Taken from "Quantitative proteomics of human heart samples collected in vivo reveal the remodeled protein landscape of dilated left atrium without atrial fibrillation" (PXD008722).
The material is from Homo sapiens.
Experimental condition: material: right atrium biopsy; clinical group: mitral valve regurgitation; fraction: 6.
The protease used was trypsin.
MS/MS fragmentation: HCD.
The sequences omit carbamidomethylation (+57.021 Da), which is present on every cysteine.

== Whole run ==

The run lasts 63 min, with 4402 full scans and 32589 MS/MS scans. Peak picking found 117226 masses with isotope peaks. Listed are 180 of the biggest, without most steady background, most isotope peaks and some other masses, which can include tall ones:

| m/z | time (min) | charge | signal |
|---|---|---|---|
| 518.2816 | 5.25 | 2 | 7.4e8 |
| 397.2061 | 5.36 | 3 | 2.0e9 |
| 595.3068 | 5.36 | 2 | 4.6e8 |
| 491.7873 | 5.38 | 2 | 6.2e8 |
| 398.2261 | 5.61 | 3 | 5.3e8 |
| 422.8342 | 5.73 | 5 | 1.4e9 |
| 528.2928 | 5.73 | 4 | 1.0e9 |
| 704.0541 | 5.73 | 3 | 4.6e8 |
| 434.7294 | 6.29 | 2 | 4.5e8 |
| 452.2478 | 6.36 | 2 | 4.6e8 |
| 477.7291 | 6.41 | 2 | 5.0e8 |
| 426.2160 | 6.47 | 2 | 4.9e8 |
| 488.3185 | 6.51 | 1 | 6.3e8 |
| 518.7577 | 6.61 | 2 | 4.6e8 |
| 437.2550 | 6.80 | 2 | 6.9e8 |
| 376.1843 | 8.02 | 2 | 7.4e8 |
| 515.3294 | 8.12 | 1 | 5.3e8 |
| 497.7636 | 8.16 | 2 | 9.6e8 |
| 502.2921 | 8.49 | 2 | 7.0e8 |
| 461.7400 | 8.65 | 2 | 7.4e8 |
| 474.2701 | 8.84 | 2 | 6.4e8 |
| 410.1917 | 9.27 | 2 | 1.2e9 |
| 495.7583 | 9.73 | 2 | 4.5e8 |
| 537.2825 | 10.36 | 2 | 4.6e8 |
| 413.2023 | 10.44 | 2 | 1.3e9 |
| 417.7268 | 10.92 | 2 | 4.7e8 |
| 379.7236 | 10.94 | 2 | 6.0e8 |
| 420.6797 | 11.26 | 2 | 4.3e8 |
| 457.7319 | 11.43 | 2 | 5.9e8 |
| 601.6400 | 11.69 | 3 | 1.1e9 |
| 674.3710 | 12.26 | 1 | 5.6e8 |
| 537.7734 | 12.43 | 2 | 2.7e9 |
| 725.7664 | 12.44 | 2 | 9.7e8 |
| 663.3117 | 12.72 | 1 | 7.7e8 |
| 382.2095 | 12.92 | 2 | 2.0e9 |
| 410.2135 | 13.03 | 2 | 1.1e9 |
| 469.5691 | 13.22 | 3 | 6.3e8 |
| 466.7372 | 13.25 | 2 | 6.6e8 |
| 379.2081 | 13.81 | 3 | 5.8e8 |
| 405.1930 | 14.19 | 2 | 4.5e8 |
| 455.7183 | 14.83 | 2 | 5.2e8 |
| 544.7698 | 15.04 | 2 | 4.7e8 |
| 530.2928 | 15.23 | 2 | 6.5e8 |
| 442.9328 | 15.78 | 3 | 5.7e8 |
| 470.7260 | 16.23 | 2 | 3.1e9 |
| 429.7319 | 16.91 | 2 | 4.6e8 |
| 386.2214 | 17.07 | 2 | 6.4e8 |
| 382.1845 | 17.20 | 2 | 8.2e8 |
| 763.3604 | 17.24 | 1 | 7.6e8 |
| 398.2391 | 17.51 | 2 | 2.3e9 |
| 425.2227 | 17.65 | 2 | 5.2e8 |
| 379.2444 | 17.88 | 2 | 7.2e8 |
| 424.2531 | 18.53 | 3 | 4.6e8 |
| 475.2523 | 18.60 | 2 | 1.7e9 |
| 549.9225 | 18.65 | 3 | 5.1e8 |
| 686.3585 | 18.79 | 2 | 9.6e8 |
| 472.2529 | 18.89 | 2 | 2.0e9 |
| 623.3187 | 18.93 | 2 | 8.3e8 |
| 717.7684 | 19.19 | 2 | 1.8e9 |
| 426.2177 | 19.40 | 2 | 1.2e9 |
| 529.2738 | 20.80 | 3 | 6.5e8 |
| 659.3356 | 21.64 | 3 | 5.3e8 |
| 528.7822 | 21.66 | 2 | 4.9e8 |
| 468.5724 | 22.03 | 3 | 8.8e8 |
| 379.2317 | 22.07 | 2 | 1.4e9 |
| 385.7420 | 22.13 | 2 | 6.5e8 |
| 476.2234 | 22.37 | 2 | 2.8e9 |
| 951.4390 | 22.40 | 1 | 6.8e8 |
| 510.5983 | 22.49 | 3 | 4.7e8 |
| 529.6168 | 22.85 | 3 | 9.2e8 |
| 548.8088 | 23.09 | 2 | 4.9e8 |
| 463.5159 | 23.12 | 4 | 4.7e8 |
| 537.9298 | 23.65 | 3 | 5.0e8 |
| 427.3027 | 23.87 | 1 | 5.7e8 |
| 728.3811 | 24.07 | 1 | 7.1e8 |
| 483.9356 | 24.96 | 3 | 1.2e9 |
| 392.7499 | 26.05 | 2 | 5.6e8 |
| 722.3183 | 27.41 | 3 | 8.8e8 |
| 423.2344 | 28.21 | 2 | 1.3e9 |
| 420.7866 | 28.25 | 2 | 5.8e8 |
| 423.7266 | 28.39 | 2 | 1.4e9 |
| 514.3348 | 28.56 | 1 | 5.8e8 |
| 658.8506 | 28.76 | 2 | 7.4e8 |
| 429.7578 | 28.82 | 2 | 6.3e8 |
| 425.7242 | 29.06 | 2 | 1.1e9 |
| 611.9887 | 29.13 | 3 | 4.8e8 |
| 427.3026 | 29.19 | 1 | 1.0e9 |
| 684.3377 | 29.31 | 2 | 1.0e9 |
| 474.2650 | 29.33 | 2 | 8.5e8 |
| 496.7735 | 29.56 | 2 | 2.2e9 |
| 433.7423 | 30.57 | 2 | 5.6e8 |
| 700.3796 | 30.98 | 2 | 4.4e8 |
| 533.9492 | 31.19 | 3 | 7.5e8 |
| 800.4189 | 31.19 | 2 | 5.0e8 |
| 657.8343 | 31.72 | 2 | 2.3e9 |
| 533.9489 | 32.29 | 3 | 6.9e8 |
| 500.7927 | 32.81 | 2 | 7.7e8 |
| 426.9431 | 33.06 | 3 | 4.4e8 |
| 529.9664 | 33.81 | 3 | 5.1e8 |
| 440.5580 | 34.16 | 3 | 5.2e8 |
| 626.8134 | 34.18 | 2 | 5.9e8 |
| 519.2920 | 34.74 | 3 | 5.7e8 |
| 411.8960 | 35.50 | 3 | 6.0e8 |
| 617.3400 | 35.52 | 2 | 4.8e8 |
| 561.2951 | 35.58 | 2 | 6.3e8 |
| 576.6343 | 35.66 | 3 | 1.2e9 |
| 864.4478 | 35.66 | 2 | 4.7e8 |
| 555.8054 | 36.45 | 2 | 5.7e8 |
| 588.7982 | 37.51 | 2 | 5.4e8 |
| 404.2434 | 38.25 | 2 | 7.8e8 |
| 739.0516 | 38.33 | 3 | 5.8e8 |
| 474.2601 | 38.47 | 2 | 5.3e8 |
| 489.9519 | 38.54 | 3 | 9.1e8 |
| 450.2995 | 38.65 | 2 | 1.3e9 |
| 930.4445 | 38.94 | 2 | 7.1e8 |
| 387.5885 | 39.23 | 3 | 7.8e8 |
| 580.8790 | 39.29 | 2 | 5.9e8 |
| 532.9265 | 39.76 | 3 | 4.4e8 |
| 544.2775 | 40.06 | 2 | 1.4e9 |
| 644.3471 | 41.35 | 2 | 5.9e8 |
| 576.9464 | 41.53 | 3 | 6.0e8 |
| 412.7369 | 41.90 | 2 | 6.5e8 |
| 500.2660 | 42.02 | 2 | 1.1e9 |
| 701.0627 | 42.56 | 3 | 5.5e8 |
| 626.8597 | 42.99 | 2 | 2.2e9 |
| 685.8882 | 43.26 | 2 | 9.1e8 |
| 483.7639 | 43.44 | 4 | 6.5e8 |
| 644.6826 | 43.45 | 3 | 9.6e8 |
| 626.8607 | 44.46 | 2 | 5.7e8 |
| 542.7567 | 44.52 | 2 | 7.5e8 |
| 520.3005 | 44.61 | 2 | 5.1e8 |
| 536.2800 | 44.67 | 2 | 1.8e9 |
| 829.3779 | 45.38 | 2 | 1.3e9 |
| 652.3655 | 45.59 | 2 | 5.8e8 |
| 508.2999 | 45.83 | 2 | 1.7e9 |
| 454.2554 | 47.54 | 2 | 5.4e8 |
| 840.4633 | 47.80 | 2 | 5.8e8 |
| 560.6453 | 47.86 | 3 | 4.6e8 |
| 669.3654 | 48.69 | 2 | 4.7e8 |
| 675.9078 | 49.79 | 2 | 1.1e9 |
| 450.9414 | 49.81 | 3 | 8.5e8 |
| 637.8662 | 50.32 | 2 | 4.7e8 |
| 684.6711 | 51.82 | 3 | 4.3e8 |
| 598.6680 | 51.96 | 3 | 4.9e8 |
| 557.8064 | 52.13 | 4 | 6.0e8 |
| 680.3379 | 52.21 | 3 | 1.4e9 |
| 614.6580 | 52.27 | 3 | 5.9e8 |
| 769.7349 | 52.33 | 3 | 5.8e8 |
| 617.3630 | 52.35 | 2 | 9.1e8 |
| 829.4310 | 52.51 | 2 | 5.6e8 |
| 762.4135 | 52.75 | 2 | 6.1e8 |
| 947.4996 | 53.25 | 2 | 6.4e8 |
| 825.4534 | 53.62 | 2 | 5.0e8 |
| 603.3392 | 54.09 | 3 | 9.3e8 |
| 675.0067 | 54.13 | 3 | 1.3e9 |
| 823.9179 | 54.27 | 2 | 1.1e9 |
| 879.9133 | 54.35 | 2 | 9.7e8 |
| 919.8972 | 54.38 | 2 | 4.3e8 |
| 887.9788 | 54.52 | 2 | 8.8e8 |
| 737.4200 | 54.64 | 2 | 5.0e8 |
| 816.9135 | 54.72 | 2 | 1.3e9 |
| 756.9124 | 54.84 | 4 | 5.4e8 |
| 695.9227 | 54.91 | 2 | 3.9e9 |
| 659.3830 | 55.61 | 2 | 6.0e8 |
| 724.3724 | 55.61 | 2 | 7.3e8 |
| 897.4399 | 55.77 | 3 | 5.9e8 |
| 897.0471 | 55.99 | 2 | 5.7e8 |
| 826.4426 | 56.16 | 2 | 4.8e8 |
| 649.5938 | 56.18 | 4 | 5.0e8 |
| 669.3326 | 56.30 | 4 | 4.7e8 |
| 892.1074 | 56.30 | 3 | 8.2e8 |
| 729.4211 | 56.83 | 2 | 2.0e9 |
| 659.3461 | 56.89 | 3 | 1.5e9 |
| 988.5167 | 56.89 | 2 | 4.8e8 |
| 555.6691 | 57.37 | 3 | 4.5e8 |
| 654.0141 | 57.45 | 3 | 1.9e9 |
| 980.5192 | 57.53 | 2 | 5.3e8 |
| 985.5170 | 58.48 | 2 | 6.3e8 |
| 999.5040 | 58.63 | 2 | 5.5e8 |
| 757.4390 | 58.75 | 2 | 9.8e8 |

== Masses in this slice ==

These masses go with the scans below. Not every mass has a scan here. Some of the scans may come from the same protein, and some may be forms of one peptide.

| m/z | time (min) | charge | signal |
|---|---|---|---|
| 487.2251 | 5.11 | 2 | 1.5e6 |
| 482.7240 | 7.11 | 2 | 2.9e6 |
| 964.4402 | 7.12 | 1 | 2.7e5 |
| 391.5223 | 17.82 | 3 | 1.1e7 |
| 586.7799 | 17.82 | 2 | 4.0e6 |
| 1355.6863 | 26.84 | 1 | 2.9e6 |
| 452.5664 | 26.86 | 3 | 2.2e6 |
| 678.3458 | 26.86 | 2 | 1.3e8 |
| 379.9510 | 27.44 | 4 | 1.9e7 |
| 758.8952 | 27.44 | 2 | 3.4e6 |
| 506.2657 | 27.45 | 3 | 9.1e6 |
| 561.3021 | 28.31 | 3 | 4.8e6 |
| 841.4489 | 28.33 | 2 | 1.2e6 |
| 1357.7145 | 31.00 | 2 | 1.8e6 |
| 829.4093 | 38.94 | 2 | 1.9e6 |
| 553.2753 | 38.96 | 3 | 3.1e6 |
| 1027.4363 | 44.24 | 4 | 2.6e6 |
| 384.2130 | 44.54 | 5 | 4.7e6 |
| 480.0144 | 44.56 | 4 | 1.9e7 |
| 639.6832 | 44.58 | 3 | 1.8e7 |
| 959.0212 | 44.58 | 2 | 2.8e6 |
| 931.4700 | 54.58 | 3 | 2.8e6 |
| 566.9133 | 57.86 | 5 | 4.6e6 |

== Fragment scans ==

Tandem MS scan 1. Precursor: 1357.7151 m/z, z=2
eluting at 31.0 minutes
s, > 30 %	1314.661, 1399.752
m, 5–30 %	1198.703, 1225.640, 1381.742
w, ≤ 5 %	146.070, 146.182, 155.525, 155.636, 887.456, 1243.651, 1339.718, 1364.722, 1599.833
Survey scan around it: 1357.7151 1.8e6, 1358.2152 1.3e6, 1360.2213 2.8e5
Plausible peptides: none found

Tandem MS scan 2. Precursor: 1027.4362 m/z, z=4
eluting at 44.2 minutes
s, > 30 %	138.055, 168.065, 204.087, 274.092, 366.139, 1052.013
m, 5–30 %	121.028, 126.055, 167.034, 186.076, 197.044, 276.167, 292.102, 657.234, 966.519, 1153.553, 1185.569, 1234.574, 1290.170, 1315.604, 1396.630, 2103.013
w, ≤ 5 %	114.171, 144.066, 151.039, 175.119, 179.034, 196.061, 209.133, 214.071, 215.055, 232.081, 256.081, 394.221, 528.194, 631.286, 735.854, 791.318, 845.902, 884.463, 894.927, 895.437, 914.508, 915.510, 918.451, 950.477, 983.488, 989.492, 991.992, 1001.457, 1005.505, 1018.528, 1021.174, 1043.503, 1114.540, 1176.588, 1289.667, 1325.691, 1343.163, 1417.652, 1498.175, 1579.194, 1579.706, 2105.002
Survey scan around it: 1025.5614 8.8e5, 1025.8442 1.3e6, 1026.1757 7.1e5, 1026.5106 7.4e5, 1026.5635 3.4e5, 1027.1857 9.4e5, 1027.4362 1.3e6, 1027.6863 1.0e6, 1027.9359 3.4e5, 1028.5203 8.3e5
Plausible peptides: {"KVCQDCPLLAPLN[Glycan:HexNAc4Hex5NeuAc2]DTR selected as M+2": "90%"}
Labelled peaks: 138.055 (ox HexNAc fragment) | 144.066 (ox HexNAc fragment) | 168.065 (ox HexNAc-2H2O) | 175.119 (y1) | 186.076 (ox HexNAc-H2O) | 204.087 (ox HexNAc) | 274.092 (ox NeuAc-H2O) | 276.167 (y2) | 292.102 (ox NeuAc) | 366.139 (ox HexHexNAc) | 528.194 (ox Hex2HexNAc) | 631.286 (b5) | 657.234 (ox HexHexNAcNeuAc) | 791.318 (b6) | 950.477 (Y0 2+) | 1001.457 (b8) | 1052.013 (Y1 2+) | 1114.540 (b9) | 1153.553 (Y2 2+) | 1185.569 (b10) | 1234.574 (Y3 2+) | 1315.604 (Y4 2+) | 1396.630 (Y5 2+) | 2103.013 (Y1)

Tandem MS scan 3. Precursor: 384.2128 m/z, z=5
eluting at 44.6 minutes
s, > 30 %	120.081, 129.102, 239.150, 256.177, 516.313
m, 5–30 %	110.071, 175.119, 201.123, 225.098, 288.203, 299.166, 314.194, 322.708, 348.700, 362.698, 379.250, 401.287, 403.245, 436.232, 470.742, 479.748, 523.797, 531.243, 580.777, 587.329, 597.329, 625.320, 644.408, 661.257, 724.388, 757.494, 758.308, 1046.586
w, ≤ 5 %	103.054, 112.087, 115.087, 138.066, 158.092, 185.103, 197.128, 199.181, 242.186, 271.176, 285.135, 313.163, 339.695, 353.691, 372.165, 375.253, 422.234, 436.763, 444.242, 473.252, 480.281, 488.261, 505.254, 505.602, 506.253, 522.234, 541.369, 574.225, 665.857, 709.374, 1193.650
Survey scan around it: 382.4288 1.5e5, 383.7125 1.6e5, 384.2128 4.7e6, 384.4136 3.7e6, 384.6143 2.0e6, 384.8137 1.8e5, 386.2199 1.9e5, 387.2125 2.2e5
Plausible peptides: {"VRFPSHFSSDLKDLLR": "99%"}
Labelled peaks: 110.071 (imm H) | 112.087 (imm R-NH3) | 120.081 (b2-NH3 2+) | 158.092 (y1-NH3) | 175.119 (y1) | 225.098 (internal SH) | 239.150 (b2-NH3) | 242.186 (internal LK) | 256.177 (b2) | 271.176 (y2-NH3) | 285.135 (internal HF) | 288.203 (y2) | 314.194 (y5-NH3 2+) | 322.708 (y5 2+) | 353.691 (b6-H2O 2+) | 362.698 (b6 2+) | 372.165 (internal SHF) | 375.253 (a3) | 379.250 (y6 2+) | 401.287 (y3) | 403.245 (b3) | 436.232 (b7 2+) | 436.763 (y7 2+) | 444.242 (y11 3+) | 470.742 (b8-H2O 2+) | 473.252 (y12 3+) | 479.748 (b8 2+) | 480.281 (y8 2+) | 488.261 (internal RFPS) | 505.602 (y13 3+) | 506.253 (b13 3+) | 516.313 (y4) | 523.797 (y9 2+) | 580.777 (b10 2+) | 587.329 (b5) | 597.329 (y10 2+) | 644.408 (y5) | 665.857 (y11 2+) | 709.374 (y12 2+) | 724.388 (b6) | 757.494 (y6) | 1046.586 (y9) | 1193.650 (y10)

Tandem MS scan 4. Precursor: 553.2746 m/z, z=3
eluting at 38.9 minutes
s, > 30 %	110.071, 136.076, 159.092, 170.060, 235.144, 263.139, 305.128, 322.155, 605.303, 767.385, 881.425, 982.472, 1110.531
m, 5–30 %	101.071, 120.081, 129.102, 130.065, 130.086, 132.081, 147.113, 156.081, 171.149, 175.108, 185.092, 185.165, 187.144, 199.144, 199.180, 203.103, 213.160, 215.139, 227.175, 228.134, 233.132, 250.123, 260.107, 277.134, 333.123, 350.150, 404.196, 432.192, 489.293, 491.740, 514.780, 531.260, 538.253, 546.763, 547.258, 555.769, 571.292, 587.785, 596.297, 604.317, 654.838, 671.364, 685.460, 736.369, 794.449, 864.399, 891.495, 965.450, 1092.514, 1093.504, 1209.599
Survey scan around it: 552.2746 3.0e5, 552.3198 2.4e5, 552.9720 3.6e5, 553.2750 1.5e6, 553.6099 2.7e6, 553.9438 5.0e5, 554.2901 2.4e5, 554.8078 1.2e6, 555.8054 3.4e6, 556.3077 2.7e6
Plausible peptides: {"WYVVQTNYDRWK": "99%"}
Labelled peaks: 101.071 (imm Q) | 129.102 (y1-H2O) | 130.086 (y1-NH3) | 136.076 (imm Y) | 147.113 (y1) | 159.092 (imm W) | 171.149 (internal VV-CO) | 199.144 (internal VV) | 228.134 (internal VQ) | 235.144 (internal YV-CO) | 263.139 (internal YV) | 322.155 (a2) | 350.150 (b2) | 489.293 (y3) | 491.740 (y7 2+) | 546.763 (y8-H2O 2+) | 547.258 (y8-NH3 2+) | 555.769 (y8 2+) | 596.297 (y9-H2O 2+) | 604.317 (y4) | 605.303 (y9 2+) | 654.838 (y10 2+) | 736.369 (y11 2+) | 767.385 (y5) | 864.399 (y6-NH3) | 881.425 (y6) | 965.450 (y7-NH3) | 982.472 (y7) | 1092.514 (y8-H2O) | 1093.504 (y8-NH3) | 1110.531 (y8) | 1209.599 (y9)

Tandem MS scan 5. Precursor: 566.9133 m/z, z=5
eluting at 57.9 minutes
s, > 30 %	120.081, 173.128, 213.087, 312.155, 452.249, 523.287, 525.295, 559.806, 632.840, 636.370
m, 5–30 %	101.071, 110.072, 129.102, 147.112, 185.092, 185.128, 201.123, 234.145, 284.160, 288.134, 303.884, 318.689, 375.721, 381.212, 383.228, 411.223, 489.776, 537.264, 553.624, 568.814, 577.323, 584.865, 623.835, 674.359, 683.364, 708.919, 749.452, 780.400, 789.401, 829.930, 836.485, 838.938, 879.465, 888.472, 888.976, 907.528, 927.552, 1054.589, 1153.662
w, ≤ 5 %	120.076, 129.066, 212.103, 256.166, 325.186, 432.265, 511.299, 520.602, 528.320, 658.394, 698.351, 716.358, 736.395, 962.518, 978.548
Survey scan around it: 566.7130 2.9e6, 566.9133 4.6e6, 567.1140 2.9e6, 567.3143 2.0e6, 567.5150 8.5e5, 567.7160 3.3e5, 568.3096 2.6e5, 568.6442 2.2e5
Plausible peptides: {"KRGIHSAIDASQTPDVVFASILAAFSK selected as M+1": "99%"}
Labelled peaks: 101.071 (imm Q) | 110.072 (imm H) | 120.081 (imm F) | 129.102 (y1-H2O) | 147.112 (y1) | 173.128 (internal SI-CO) | 185.092 (internal PD-CO) | 185.128 (internal AI) | 201.123 (internal SI) | 213.087 (internal PD) | 234.145 (y2) | 256.166 (internal LAA) | 312.155 (internal PDV) | 318.689 (y6 2+) | 375.721 (b7 2+) | 381.212 (y3) | 411.223 (internal PDVV) | 432.265 (b8 2+) | 452.249 (y4) | 489.776 (b9 2+) | 523.287 (y5) | 525.295 (b10 2+) | 559.806 (b11-H2O 2+) | 568.814 (b11 2+) | 623.835 (b12-H2O 2+) | 632.840 (b12 2+) | 636.370 (y6) | 674.359 (b13-H2O 2+) | 683.364 (b13 2+) | 749.452 (y7) | 780.400 (b15-H2O 2+) | 789.401 (b15 2+) | 829.930 (b16-H2O 2+) | 836.485 (y8) | 838.938 (b16 2+) | 879.465 (b17-H2O 2+) | 888.472 (b17 2+) | 888.976 (b17 2+ iso1) | 907.528 (y9) | 978.548 (b9) | 1054.589 (y10) | 1153.662 (y11)

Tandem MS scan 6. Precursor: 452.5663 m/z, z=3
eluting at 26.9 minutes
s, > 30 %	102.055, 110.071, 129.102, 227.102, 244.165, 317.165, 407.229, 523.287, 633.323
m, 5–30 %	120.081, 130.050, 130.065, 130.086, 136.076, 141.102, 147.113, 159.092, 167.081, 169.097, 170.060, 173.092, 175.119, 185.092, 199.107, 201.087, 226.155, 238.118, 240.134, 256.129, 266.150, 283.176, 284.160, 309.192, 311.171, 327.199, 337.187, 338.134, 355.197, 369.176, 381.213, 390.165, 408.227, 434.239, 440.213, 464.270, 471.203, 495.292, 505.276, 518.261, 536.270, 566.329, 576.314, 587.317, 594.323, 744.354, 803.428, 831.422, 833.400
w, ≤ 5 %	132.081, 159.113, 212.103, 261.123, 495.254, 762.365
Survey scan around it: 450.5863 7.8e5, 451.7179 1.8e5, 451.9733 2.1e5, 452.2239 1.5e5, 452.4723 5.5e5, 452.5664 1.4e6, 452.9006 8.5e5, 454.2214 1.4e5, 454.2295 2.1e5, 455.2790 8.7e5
Plausible peptides: {"APSVPAAEPEYPK": "99%"}
Labelled peaks: 102.055 (imm E) | 129.102 (y1-H2O) | 130.086 (y1-NH3) | 136.076 (imm Y) | 141.102 (a2) | 147.113 (y1) | 167.081 (internal PS-H2O) | 169.097 (b2) | 173.092 (internal AE-CO) | 185.092 (internal PS) | 199.107 (internal EP-CO) | 201.087 (internal AE) | 226.155 (y2-H2O) | 227.102 (internal EP) | 238.118 (b3-H2O) | 240.134 (internal PAA) | 244.165 (y2) | 256.129 (b3) | 261.123 (internal YP) | 266.150 (internal PSV-H2O) | 284.160 (internal PSV) | 317.165 (y5 2+) | 327.199 (a4) | 337.187 (b4-H2O) | 355.197 (b4) | 369.176 (internal PAAE) | 381.213 (internal PSVP) | 390.165 (internal PEY) | 407.229 (y3) | 434.239 (b5-H2O) | 495.292 (a6) | 505.276 (b6-H2O) | 518.261 (y4-H2O) | 523.287 (b6) | 536.270 (y4) | 566.329 (a7) | 576.314 (b7-H2O) | 594.323 (b7) | 633.323 (y5) | 744.354 (y6-H2O) | 762.365 (y6) | 833.400 (y7)

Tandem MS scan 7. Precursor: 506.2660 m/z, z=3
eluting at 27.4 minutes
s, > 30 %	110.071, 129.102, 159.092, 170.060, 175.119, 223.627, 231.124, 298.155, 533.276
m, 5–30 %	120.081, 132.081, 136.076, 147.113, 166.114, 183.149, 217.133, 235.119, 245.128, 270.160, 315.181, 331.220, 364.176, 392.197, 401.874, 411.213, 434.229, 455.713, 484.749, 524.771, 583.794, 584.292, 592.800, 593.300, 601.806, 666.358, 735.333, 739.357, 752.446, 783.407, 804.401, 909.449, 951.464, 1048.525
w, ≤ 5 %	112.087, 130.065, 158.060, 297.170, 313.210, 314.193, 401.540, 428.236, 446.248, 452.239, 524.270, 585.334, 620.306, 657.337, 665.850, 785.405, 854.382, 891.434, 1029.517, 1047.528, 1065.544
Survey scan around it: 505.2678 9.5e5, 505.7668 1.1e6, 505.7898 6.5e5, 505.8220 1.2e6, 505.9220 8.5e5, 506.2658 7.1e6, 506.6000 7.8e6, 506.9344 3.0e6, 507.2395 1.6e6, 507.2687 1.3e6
Plausible peptides: {"WKHPFFLDDRR": "99%"}
Labelled peaks: 110.071 (imm H) | 112.087 (imm R-NH3) | 120.081 (imm F) | 159.092 (imm W) | 166.114 (y2 2+) | 175.119 (y1) | 217.133 (internal PF-CO) | 223.627 (y3 2+) | 235.119 (internal HP) | 245.128 (internal PF) | 297.170 (b2-H2O) | 298.155 (b2-NH3) | 313.210 (y2-H2O) | 314.193 (y2-NH3) | 315.181 (b2) | 331.220 (y2) | 392.197 (internal PFF) | 401.540 (y9 3+) | 401.874 (y9 3+ iso1) | 411.213 (y6 2+) | 428.236 (y3-H2O) | 434.229 (b3-H2O) | 446.248 (y3) | 452.239 (b3) | 484.749 (y7 2+) | 524.270 (y8-H2O 2+) | 533.276 (y8 2+) | 592.800 (y9-H2O 2+) | 593.300 (y9-H2O 2+ iso1) | 601.806 (y9 2+) | 620.306 (internal PFFLD) | 657.337 (y5-NH3) | 665.850 (y10 2+) | 666.358 (y10 2+ iso1) | 735.333 (internal PFFLDD) | 804.401 (y6-NH3) | 951.464 (y7-NH3) | 1047.528 (y8-H2O) | 1048.525 (y8-NH3) | 1065.544 (y8)

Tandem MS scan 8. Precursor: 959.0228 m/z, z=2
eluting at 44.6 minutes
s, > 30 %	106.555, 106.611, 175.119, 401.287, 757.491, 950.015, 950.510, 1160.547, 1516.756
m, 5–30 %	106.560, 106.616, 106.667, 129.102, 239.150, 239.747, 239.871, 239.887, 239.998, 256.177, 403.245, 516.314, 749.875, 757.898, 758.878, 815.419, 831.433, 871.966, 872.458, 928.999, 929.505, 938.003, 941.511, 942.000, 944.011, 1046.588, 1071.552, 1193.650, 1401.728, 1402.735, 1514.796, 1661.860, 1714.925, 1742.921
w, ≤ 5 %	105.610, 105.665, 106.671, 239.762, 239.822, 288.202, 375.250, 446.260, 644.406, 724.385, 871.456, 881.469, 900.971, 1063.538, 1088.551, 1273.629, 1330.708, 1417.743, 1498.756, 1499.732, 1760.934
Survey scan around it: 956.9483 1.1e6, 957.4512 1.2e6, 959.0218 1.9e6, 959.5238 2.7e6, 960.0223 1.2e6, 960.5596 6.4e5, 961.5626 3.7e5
Same neutral mass as scan 3, in a different charge state and at about the same time. Recurring here: scan 3's y1, y2, y3, y4, y5, y6, y9 and y10.
Plausible peptides: {"VRFPSHFSSDLKDLLR": "99%"}
Labelled peaks: 175.119 (y1) | 239.150 (b2-NH3) | 256.177 (b2) | 288.202 (y2) | 375.250 (a3) | 401.287 (y3) | 403.245 (b3) | 516.314 (y4) | 644.406 (y5) | 724.385 (b6) | 749.875 (b13-H2O 2+) | 757.491 (y6) | 757.898 (y13 2+) | 758.878 (b13 2+) | 815.419 (b14 2+) | 831.433 (y14 2+) | 871.456 (b7) | 871.966 (b15 2+) | 900.971 (y15-NH3 2+) | 950.015 (parent-H2O 2+) | 950.510 (parent-NH3 2+) | 1046.588 (y9) | 1160.547 (b10) | 1193.650 (y10) | 1273.629 (b11) | 1330.708 (y11) | 1401.728 (b12) | 1402.735 (b12 iso1) | 1417.743 (y12) | 1499.732 (b13-NH3) | 1514.796 (y13) | 1516.756 (b13) | 1661.860 (y14) | 1714.925 (a15) | 1742.921 (b15)

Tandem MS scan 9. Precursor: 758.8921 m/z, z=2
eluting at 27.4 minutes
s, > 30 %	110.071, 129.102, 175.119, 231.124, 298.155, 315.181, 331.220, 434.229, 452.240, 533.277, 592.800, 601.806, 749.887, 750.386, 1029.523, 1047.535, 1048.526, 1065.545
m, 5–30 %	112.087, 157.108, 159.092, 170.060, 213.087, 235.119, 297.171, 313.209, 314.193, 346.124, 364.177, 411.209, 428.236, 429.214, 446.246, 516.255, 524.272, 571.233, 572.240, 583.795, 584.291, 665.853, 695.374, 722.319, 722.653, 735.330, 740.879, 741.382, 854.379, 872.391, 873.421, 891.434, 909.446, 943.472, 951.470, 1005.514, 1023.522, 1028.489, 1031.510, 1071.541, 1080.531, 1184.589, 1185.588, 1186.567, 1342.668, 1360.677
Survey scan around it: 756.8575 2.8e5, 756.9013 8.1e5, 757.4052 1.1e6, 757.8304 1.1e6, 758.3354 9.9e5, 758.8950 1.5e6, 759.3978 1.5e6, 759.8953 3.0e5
The same neutral mass as scan 7, in a different charge state and at about the same time. Shared peaks include that scan's b3, y1, y2, y3, y8, y8 2+, y9 2+ and y10 2+.
Plausible peptides: {"WKHPFFLDDRR": "99%"}
Labelled peaks: 110.071 (imm H) | 112.087 (imm R-NH3) | 157.108 (y1-H2O) | 159.092 (imm W) | 175.119 (y1) | 235.119 (internal HP) | 297.171 (b2-H2O) | 298.155 (b2-NH3) | 313.209 (y2-H2O) | 314.193 (y2-NH3) | 315.181 (b2) | 331.220 (y2) | 428.236 (y3-H2O) | 434.229 (b3-H2O) | 446.246 (y3) | 452.240 (b3) | 524.272 (y8-H2O 2+) | 533.277 (y8 2+) | 592.800 (y9-H2O 2+) | 601.806 (y9 2+) | 665.853 (y10 2+) | 735.330 (internal PFFLDD) | 749.887 (parent-H2O 2+) | 750.386 (parent-NH3 2+) | 951.470 (y7-NH3) | 1047.535 (y8-H2O) | 1048.526 (y8-NH3) | 1065.545 (y8) | 1071.541 (b8) | 1184.589 (y9-H2O) | 1185.588 (y9-NH3) | 1186.567 (b9) | 1342.668 (b10)

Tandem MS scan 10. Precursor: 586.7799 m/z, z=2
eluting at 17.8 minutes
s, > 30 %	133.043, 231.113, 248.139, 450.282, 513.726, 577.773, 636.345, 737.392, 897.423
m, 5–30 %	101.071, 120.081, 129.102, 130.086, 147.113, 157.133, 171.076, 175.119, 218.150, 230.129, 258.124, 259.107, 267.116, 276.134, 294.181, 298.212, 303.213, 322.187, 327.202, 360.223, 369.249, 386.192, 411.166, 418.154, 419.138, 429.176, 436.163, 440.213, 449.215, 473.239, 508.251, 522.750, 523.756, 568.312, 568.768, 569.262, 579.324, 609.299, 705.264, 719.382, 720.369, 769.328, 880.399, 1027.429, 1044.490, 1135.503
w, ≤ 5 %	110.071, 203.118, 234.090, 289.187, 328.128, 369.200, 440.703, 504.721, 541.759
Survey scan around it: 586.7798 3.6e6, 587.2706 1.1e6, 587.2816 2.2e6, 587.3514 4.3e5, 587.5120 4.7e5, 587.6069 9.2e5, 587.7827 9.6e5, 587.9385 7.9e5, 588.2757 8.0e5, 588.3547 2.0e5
Plausible peptides: {"QFCTGEFRK": "99%"}
Labelled peaks: 101.071 (a1) | 120.081 (imm F) | 129.102 (y1-H2O) | 130.086 (y1-NH3) | 133.043 (imm C(cam)) | 147.113 (y1) | 248.139 (a2) | 258.124 (b2-H2O) | 259.107 (b2-NH3) | 276.134 (b2) | 303.213 (y2) | 369.200 (y6 2+) | 418.154 (b3-H2O) | 419.138 (b3-NH3) | 436.163 (b3) | 440.213 (y7-H2O 2+) | 440.703 (y7-NH3 2+) | 449.215 (y7 2+) | 450.282 (y3) | 504.721 (b8-H2O 2+) | 513.726 (b8 2+) | 522.750 (y8 2+) | 577.773 (parent-H2O 2+) | 579.324 (y4) | 636.345 (y5) | 705.264 (b6-H2O) | 719.382 (y6-H2O) | 720.369 (y6-NH3) | 737.392 (y6) | 880.399 (y7-NH3) | 897.423 (y7) | 1044.490 (y8)

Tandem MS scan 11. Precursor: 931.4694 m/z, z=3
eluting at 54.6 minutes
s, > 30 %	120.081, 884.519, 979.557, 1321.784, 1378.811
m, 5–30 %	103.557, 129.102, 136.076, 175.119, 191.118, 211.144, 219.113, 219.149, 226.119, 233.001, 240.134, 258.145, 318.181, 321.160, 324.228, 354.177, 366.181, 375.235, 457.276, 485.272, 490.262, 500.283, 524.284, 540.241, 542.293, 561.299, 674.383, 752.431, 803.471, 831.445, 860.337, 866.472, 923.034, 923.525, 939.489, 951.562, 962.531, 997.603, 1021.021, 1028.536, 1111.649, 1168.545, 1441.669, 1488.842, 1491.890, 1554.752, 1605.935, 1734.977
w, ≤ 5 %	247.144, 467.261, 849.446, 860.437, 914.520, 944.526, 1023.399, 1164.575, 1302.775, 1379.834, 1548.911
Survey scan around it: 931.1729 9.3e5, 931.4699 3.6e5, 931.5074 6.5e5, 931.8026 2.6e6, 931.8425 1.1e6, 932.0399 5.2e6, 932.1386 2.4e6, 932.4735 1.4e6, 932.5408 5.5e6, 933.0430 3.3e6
Plausible peptides: {"FAFVASEYPLILCLGNHCSLPQQK": "90%"}
Labelled peaks: 120.081 (imm F) | 129.102 (y1-H2O) | 136.076 (imm Y) | 191.118 (a2) | 219.113 (b2) | 258.145 (y2-NH3) | 318.181 (internal AFV) | 324.228 (internal PLI) | 354.177 (internal PQQ) | 366.181 (b3) | 467.261 (internal LPQQ) | 500.283 (y4) | 860.437 (y7) | 939.489 (y16 2+) | 1021.021 (y17 2+) | 1164.575 (y20 2+) | 1168.545 (y10) | 1441.669 (y12) | 1554.752 (y13)
Looks chimeric with: KEGGLGPLNIPLLADVTR (2+, m/z 932.04): 175.119 (y1) | 375.235 (y3) | 485.272 (b5) | 490.262 (y4) | 542.293 (b6) | 561.299 (y5) | 674.383 (y6) | 752.431 (b8) | 866.472 (b9) | 884.519 (y8) | 979.557 (b10) | 997.603 (y9) | 1111.649 (y10) | 1302.775 (b13) | 1321.784 (y12) | 1378.811 (y13) | 1488.842 (b15) | 1491.890 (y14) | 1548.911 (y15) | 1605.935 (y16) | 1734.977 (y17)

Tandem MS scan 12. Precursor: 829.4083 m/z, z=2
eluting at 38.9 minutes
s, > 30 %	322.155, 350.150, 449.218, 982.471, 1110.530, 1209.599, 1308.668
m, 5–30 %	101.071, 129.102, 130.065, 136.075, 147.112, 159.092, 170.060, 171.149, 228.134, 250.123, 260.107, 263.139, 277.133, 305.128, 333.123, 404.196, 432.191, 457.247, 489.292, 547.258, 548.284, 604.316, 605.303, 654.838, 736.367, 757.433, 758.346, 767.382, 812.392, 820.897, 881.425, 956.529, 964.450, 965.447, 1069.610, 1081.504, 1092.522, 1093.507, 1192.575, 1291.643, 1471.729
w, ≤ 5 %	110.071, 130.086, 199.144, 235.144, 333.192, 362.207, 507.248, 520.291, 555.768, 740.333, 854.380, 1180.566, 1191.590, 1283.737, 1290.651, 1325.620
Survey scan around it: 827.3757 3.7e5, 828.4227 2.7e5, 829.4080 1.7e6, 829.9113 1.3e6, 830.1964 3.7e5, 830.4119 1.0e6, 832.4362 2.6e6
The same neutral mass as scan 4, at another charge and at about the same time. The peaks in common include scan 4's y6, y7, y8, y8 2+, y9, y9 2+, y10 2+ and y11 2+.
Plausible peptides: {"WYVVQTNYDRWK": "99%"}
Labelled peaks: 101.071 (imm Q) | 129.102 (y1-H2O) | 130.086 (y1-NH3) | 136.075 (imm Y) | 147.112 (y1) | 159.092 (imm W) | 171.149 (internal VV-CO) | 199.144 (internal VV) | 228.134 (internal VQ) | 235.144 (internal YV-CO) | 263.139 (internal YV) | 322.155 (a2) | 333.192 (y2) | 350.150 (b2) | 362.207 (internal YVV) | 449.218 (b3) | 489.292 (y3) | 520.291 (a4) | 547.258 (y8-NH3 2+) | 548.284 (b4) | 555.768 (y8 2+) | 604.316 (y4) | 605.303 (y9 2+) | 654.838 (y10 2+) | 736.367 (y11 2+) | 767.382 (y5) | 820.897 (parent-NH3 2+) | 881.425 (y6) | 965.447 (y7-NH3) | 982.471 (y7) | 1092.522 (y8-H2O) | 1093.507 (y8-NH3) | 1110.530 (y8) | 1191.590 (y9-H2O) | 1192.575 (y9-NH3) | 1209.599 (y9) | 1290.651 (y10-H2O) | 1291.643 (y10-NH3) | 1308.668 (y10) | 1325.620 (b10) | 1471.729 (y11)

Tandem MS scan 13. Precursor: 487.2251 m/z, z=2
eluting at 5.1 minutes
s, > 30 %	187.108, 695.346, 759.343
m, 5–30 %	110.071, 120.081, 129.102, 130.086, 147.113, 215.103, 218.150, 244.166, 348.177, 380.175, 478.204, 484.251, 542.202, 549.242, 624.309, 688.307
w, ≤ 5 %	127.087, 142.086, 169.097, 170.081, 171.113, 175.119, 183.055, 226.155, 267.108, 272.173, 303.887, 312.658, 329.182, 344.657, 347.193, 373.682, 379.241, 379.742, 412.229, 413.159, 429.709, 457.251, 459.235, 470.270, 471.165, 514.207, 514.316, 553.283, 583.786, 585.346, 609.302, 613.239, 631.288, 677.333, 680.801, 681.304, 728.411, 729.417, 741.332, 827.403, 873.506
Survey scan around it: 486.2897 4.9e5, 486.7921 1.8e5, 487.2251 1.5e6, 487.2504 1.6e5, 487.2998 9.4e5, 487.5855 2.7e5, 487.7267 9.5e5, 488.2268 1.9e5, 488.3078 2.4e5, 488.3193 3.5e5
Plausible peptides: {"DVAGM[Oxidation]HEAK": "99%"}
Labelled peaks: 110.071 (imm H) | 129.102 (y1-H2O) | 130.086 (y1-NH3) | 147.113 (y1) | 171.113 (internal VA) | 187.108 (a2) | 215.103 (b2) | 218.150 (y2) | 267.108 (internal HE) | 312.658 (y6-CH4SO 2+) | 329.182 (y3-H2O) | 344.657 (y6 2+) | 347.193 (y3) | 348.177 (y7-CH4SO 2+) | 380.175 (y7 2+) | 413.159 (internal AGM[Oxidation]H) | 429.709 (y8 2+) | 471.165 (internal GM[Oxidation]HE) | 484.251 (y4) | 624.309 (y6-CH4SO) | 631.288 (y5) | 688.307 (y6) | 695.346 (y7-CH4SO) | 741.332 (y7-H2O) | 759.343 (y7)

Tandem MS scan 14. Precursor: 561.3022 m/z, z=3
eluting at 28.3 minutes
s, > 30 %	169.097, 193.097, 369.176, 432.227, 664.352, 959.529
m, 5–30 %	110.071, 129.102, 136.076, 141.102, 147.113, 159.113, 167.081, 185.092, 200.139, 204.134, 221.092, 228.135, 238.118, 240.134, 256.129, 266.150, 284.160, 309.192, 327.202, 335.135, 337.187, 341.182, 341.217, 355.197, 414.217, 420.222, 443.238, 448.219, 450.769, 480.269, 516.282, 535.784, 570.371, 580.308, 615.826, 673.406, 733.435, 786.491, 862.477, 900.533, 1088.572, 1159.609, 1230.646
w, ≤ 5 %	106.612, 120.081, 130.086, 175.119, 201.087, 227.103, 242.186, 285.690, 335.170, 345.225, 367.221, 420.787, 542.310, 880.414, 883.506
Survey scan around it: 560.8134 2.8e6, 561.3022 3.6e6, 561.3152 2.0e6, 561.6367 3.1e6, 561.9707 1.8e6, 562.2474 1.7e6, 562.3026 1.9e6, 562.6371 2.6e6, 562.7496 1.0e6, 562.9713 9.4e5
Compared with scan 6, this peptide measures about 326.21 Da heavier. Shared peaks include that scan's b2, b3 and b4. Shifted by that mass, divided by the ion's charge: scan 6's y2 to 570.371 (y5 here), y3 to 733.435 (y6 here), y4 to 862.477 (y7 here), y5 to 959.529 (y8 here), y5 2+ to 480.269 (y8 2+ here).
Plausible peptides: {"APSVPAAEPEYPKGIR": "99%"}
Labelled peaks: 136.076 (imm Y) | 141.102 (a2) | 167.081 (internal PS-H2O) | 169.097 (b2) | 175.119 (y1) | 185.092 (internal PS) | 201.087 (internal AE) | 227.103 (internal EP) | 228.135 (a3) | 238.118 (b3-H2O) | 240.134 (internal PAA) | 256.129 (b3) | 266.150 (internal PSV-H2O) | 284.160 (internal PSV) | 285.690 (y5 2+) | 327.202 (a4) | 337.187 (b4-H2O) | 345.225 (y3) | 355.197 (b4) | 367.221 (y6 2+) | 369.176 (internal PAAE) | 480.269 (y8 2+) | 535.784 (y9-H2O 2+) | 570.371 (y5) | 580.308 (y10 2+) | 615.826 (y11 2+) | 664.352 (y12 2+) | 733.435 (y6) | 862.477 (y7) | 959.529 (y8) | 1088.572 (y9) | 1159.609 (y10) | 1230.646 (y11)

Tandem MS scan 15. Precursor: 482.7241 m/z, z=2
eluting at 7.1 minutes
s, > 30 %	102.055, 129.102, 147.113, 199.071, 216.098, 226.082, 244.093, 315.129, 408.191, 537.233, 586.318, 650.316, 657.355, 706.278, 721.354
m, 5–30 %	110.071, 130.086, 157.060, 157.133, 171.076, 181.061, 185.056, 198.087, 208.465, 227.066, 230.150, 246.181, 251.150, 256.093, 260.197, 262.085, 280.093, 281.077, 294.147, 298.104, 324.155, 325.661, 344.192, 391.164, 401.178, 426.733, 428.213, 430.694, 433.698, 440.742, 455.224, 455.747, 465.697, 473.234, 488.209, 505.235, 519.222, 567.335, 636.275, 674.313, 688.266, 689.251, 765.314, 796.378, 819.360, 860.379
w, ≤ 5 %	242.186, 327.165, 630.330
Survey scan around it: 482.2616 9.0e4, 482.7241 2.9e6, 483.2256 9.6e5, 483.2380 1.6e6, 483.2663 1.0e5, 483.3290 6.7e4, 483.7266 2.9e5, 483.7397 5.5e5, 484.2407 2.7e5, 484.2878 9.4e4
Plausible peptides: {"NEAIENM[Oxidation]K": "99%"}
Labelled peaks: 102.055 (imm E) | 129.102 (y1-H2O) | 130.086 (y1-NH3) | 147.113 (y1) | 216.098 (a2) | 226.082 (b2-H2O) | 227.066 (b2-NH3) | 230.150 (y2-CH4SO) | 244.093 (b2) | 262.085 (internal NM[Oxidation]) | 294.147 (y2) | 298.104 (b3-NH3) | 315.129 (b3) | 325.661 (y5 2+) | 344.192 (y3-CH4SO) | 391.164 (y3-NH3) | 408.191 (y3) | 428.213 (b4) | 473.234 (y4-CH4SO) | 519.222 (y4-H2O) | 537.233 (y4) | 586.318 (y5-CH4SO) | 650.316 (y5) | 657.355 (y6-CH4SO) | 721.354 (y6)

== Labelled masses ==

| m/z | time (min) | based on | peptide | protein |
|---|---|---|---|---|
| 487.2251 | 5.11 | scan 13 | DVAGM[Oxidation]HEAK | SPG7 |
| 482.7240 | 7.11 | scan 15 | NEAIENM[Oxidation]K | PLCL1 |
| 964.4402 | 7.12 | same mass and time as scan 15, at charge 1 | NEAIENM[Oxidation]K | PLCL1 |
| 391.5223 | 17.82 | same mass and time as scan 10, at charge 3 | QFCTGEFRK | PPIH |
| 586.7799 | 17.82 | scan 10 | QFCTGEFRK | PPIH |
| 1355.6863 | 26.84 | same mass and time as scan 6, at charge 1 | APSVPAAEPEYPK | AK2 |
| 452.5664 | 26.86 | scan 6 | APSVPAAEPEYPK | AK2 |
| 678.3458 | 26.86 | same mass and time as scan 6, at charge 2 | APSVPAAEPEYPK | AK2 |
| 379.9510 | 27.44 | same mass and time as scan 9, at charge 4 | WKHPFFLDDRR | ASAH1 |
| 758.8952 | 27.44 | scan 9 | WKHPFFLDDRR | ASAH1 |
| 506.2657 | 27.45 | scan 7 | WKHPFFLDDRR | ASAH1 |
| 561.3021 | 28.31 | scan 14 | APSVPAAEPEYPKGIR | AK2 |
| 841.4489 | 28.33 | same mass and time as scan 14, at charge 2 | APSVPAAEPEYPKGIR | AK2 |
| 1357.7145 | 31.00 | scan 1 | unknown | - |
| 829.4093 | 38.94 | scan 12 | WYVVQTNYDRWK | ASAH1 |
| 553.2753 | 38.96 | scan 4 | WYVVQTNYDRWK | ASAH1 |
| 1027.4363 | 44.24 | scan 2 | KVCQDCPLLAPLN[Glycan:HexNAc4Hex5NeuAc2]DTR selected as M+2 | AHSG |
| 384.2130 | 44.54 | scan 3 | VRFPSHFSSDLKDLLR | PRKACA (or a close relative) |
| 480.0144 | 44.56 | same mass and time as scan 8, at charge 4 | VRFPSHFSSDLKDLLR | PRKACA (or a close relative) |
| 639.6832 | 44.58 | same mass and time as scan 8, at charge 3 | VRFPSHFSSDLKDLLR | PRKACA (or a close relative) |
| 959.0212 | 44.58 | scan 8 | VRFPSHFSSDLKDLLR | PRKACA (or a close relative) |
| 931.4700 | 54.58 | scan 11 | FAFVASEYPLILCLGNHCSLPQQK | PLCL1 |
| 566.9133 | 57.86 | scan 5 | KRGIHSAIDASQTPDVVFASILAAFSK selected as M+1 | AK2 |

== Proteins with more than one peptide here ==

- Scans 4, 7, 9 and 12: 2 peptides of Acid ceramidase (ASAH1, Q13510). These scans cover residues 314-334 of its 395 residues.
- Scans 5, 6 and 14: 3 peptides of Adenylate kinase 2, mitochondrial (AK2, P54819). These scans cover residues 2-17 and 203-229 of its 239 residues.
- Scans 11 and 15: 2 peptides of Inactive phospholipase C-like protein 1 (PLCL1, Q15111). These scans cover residues 478-501 and 1046-1053 of its 1095 residues.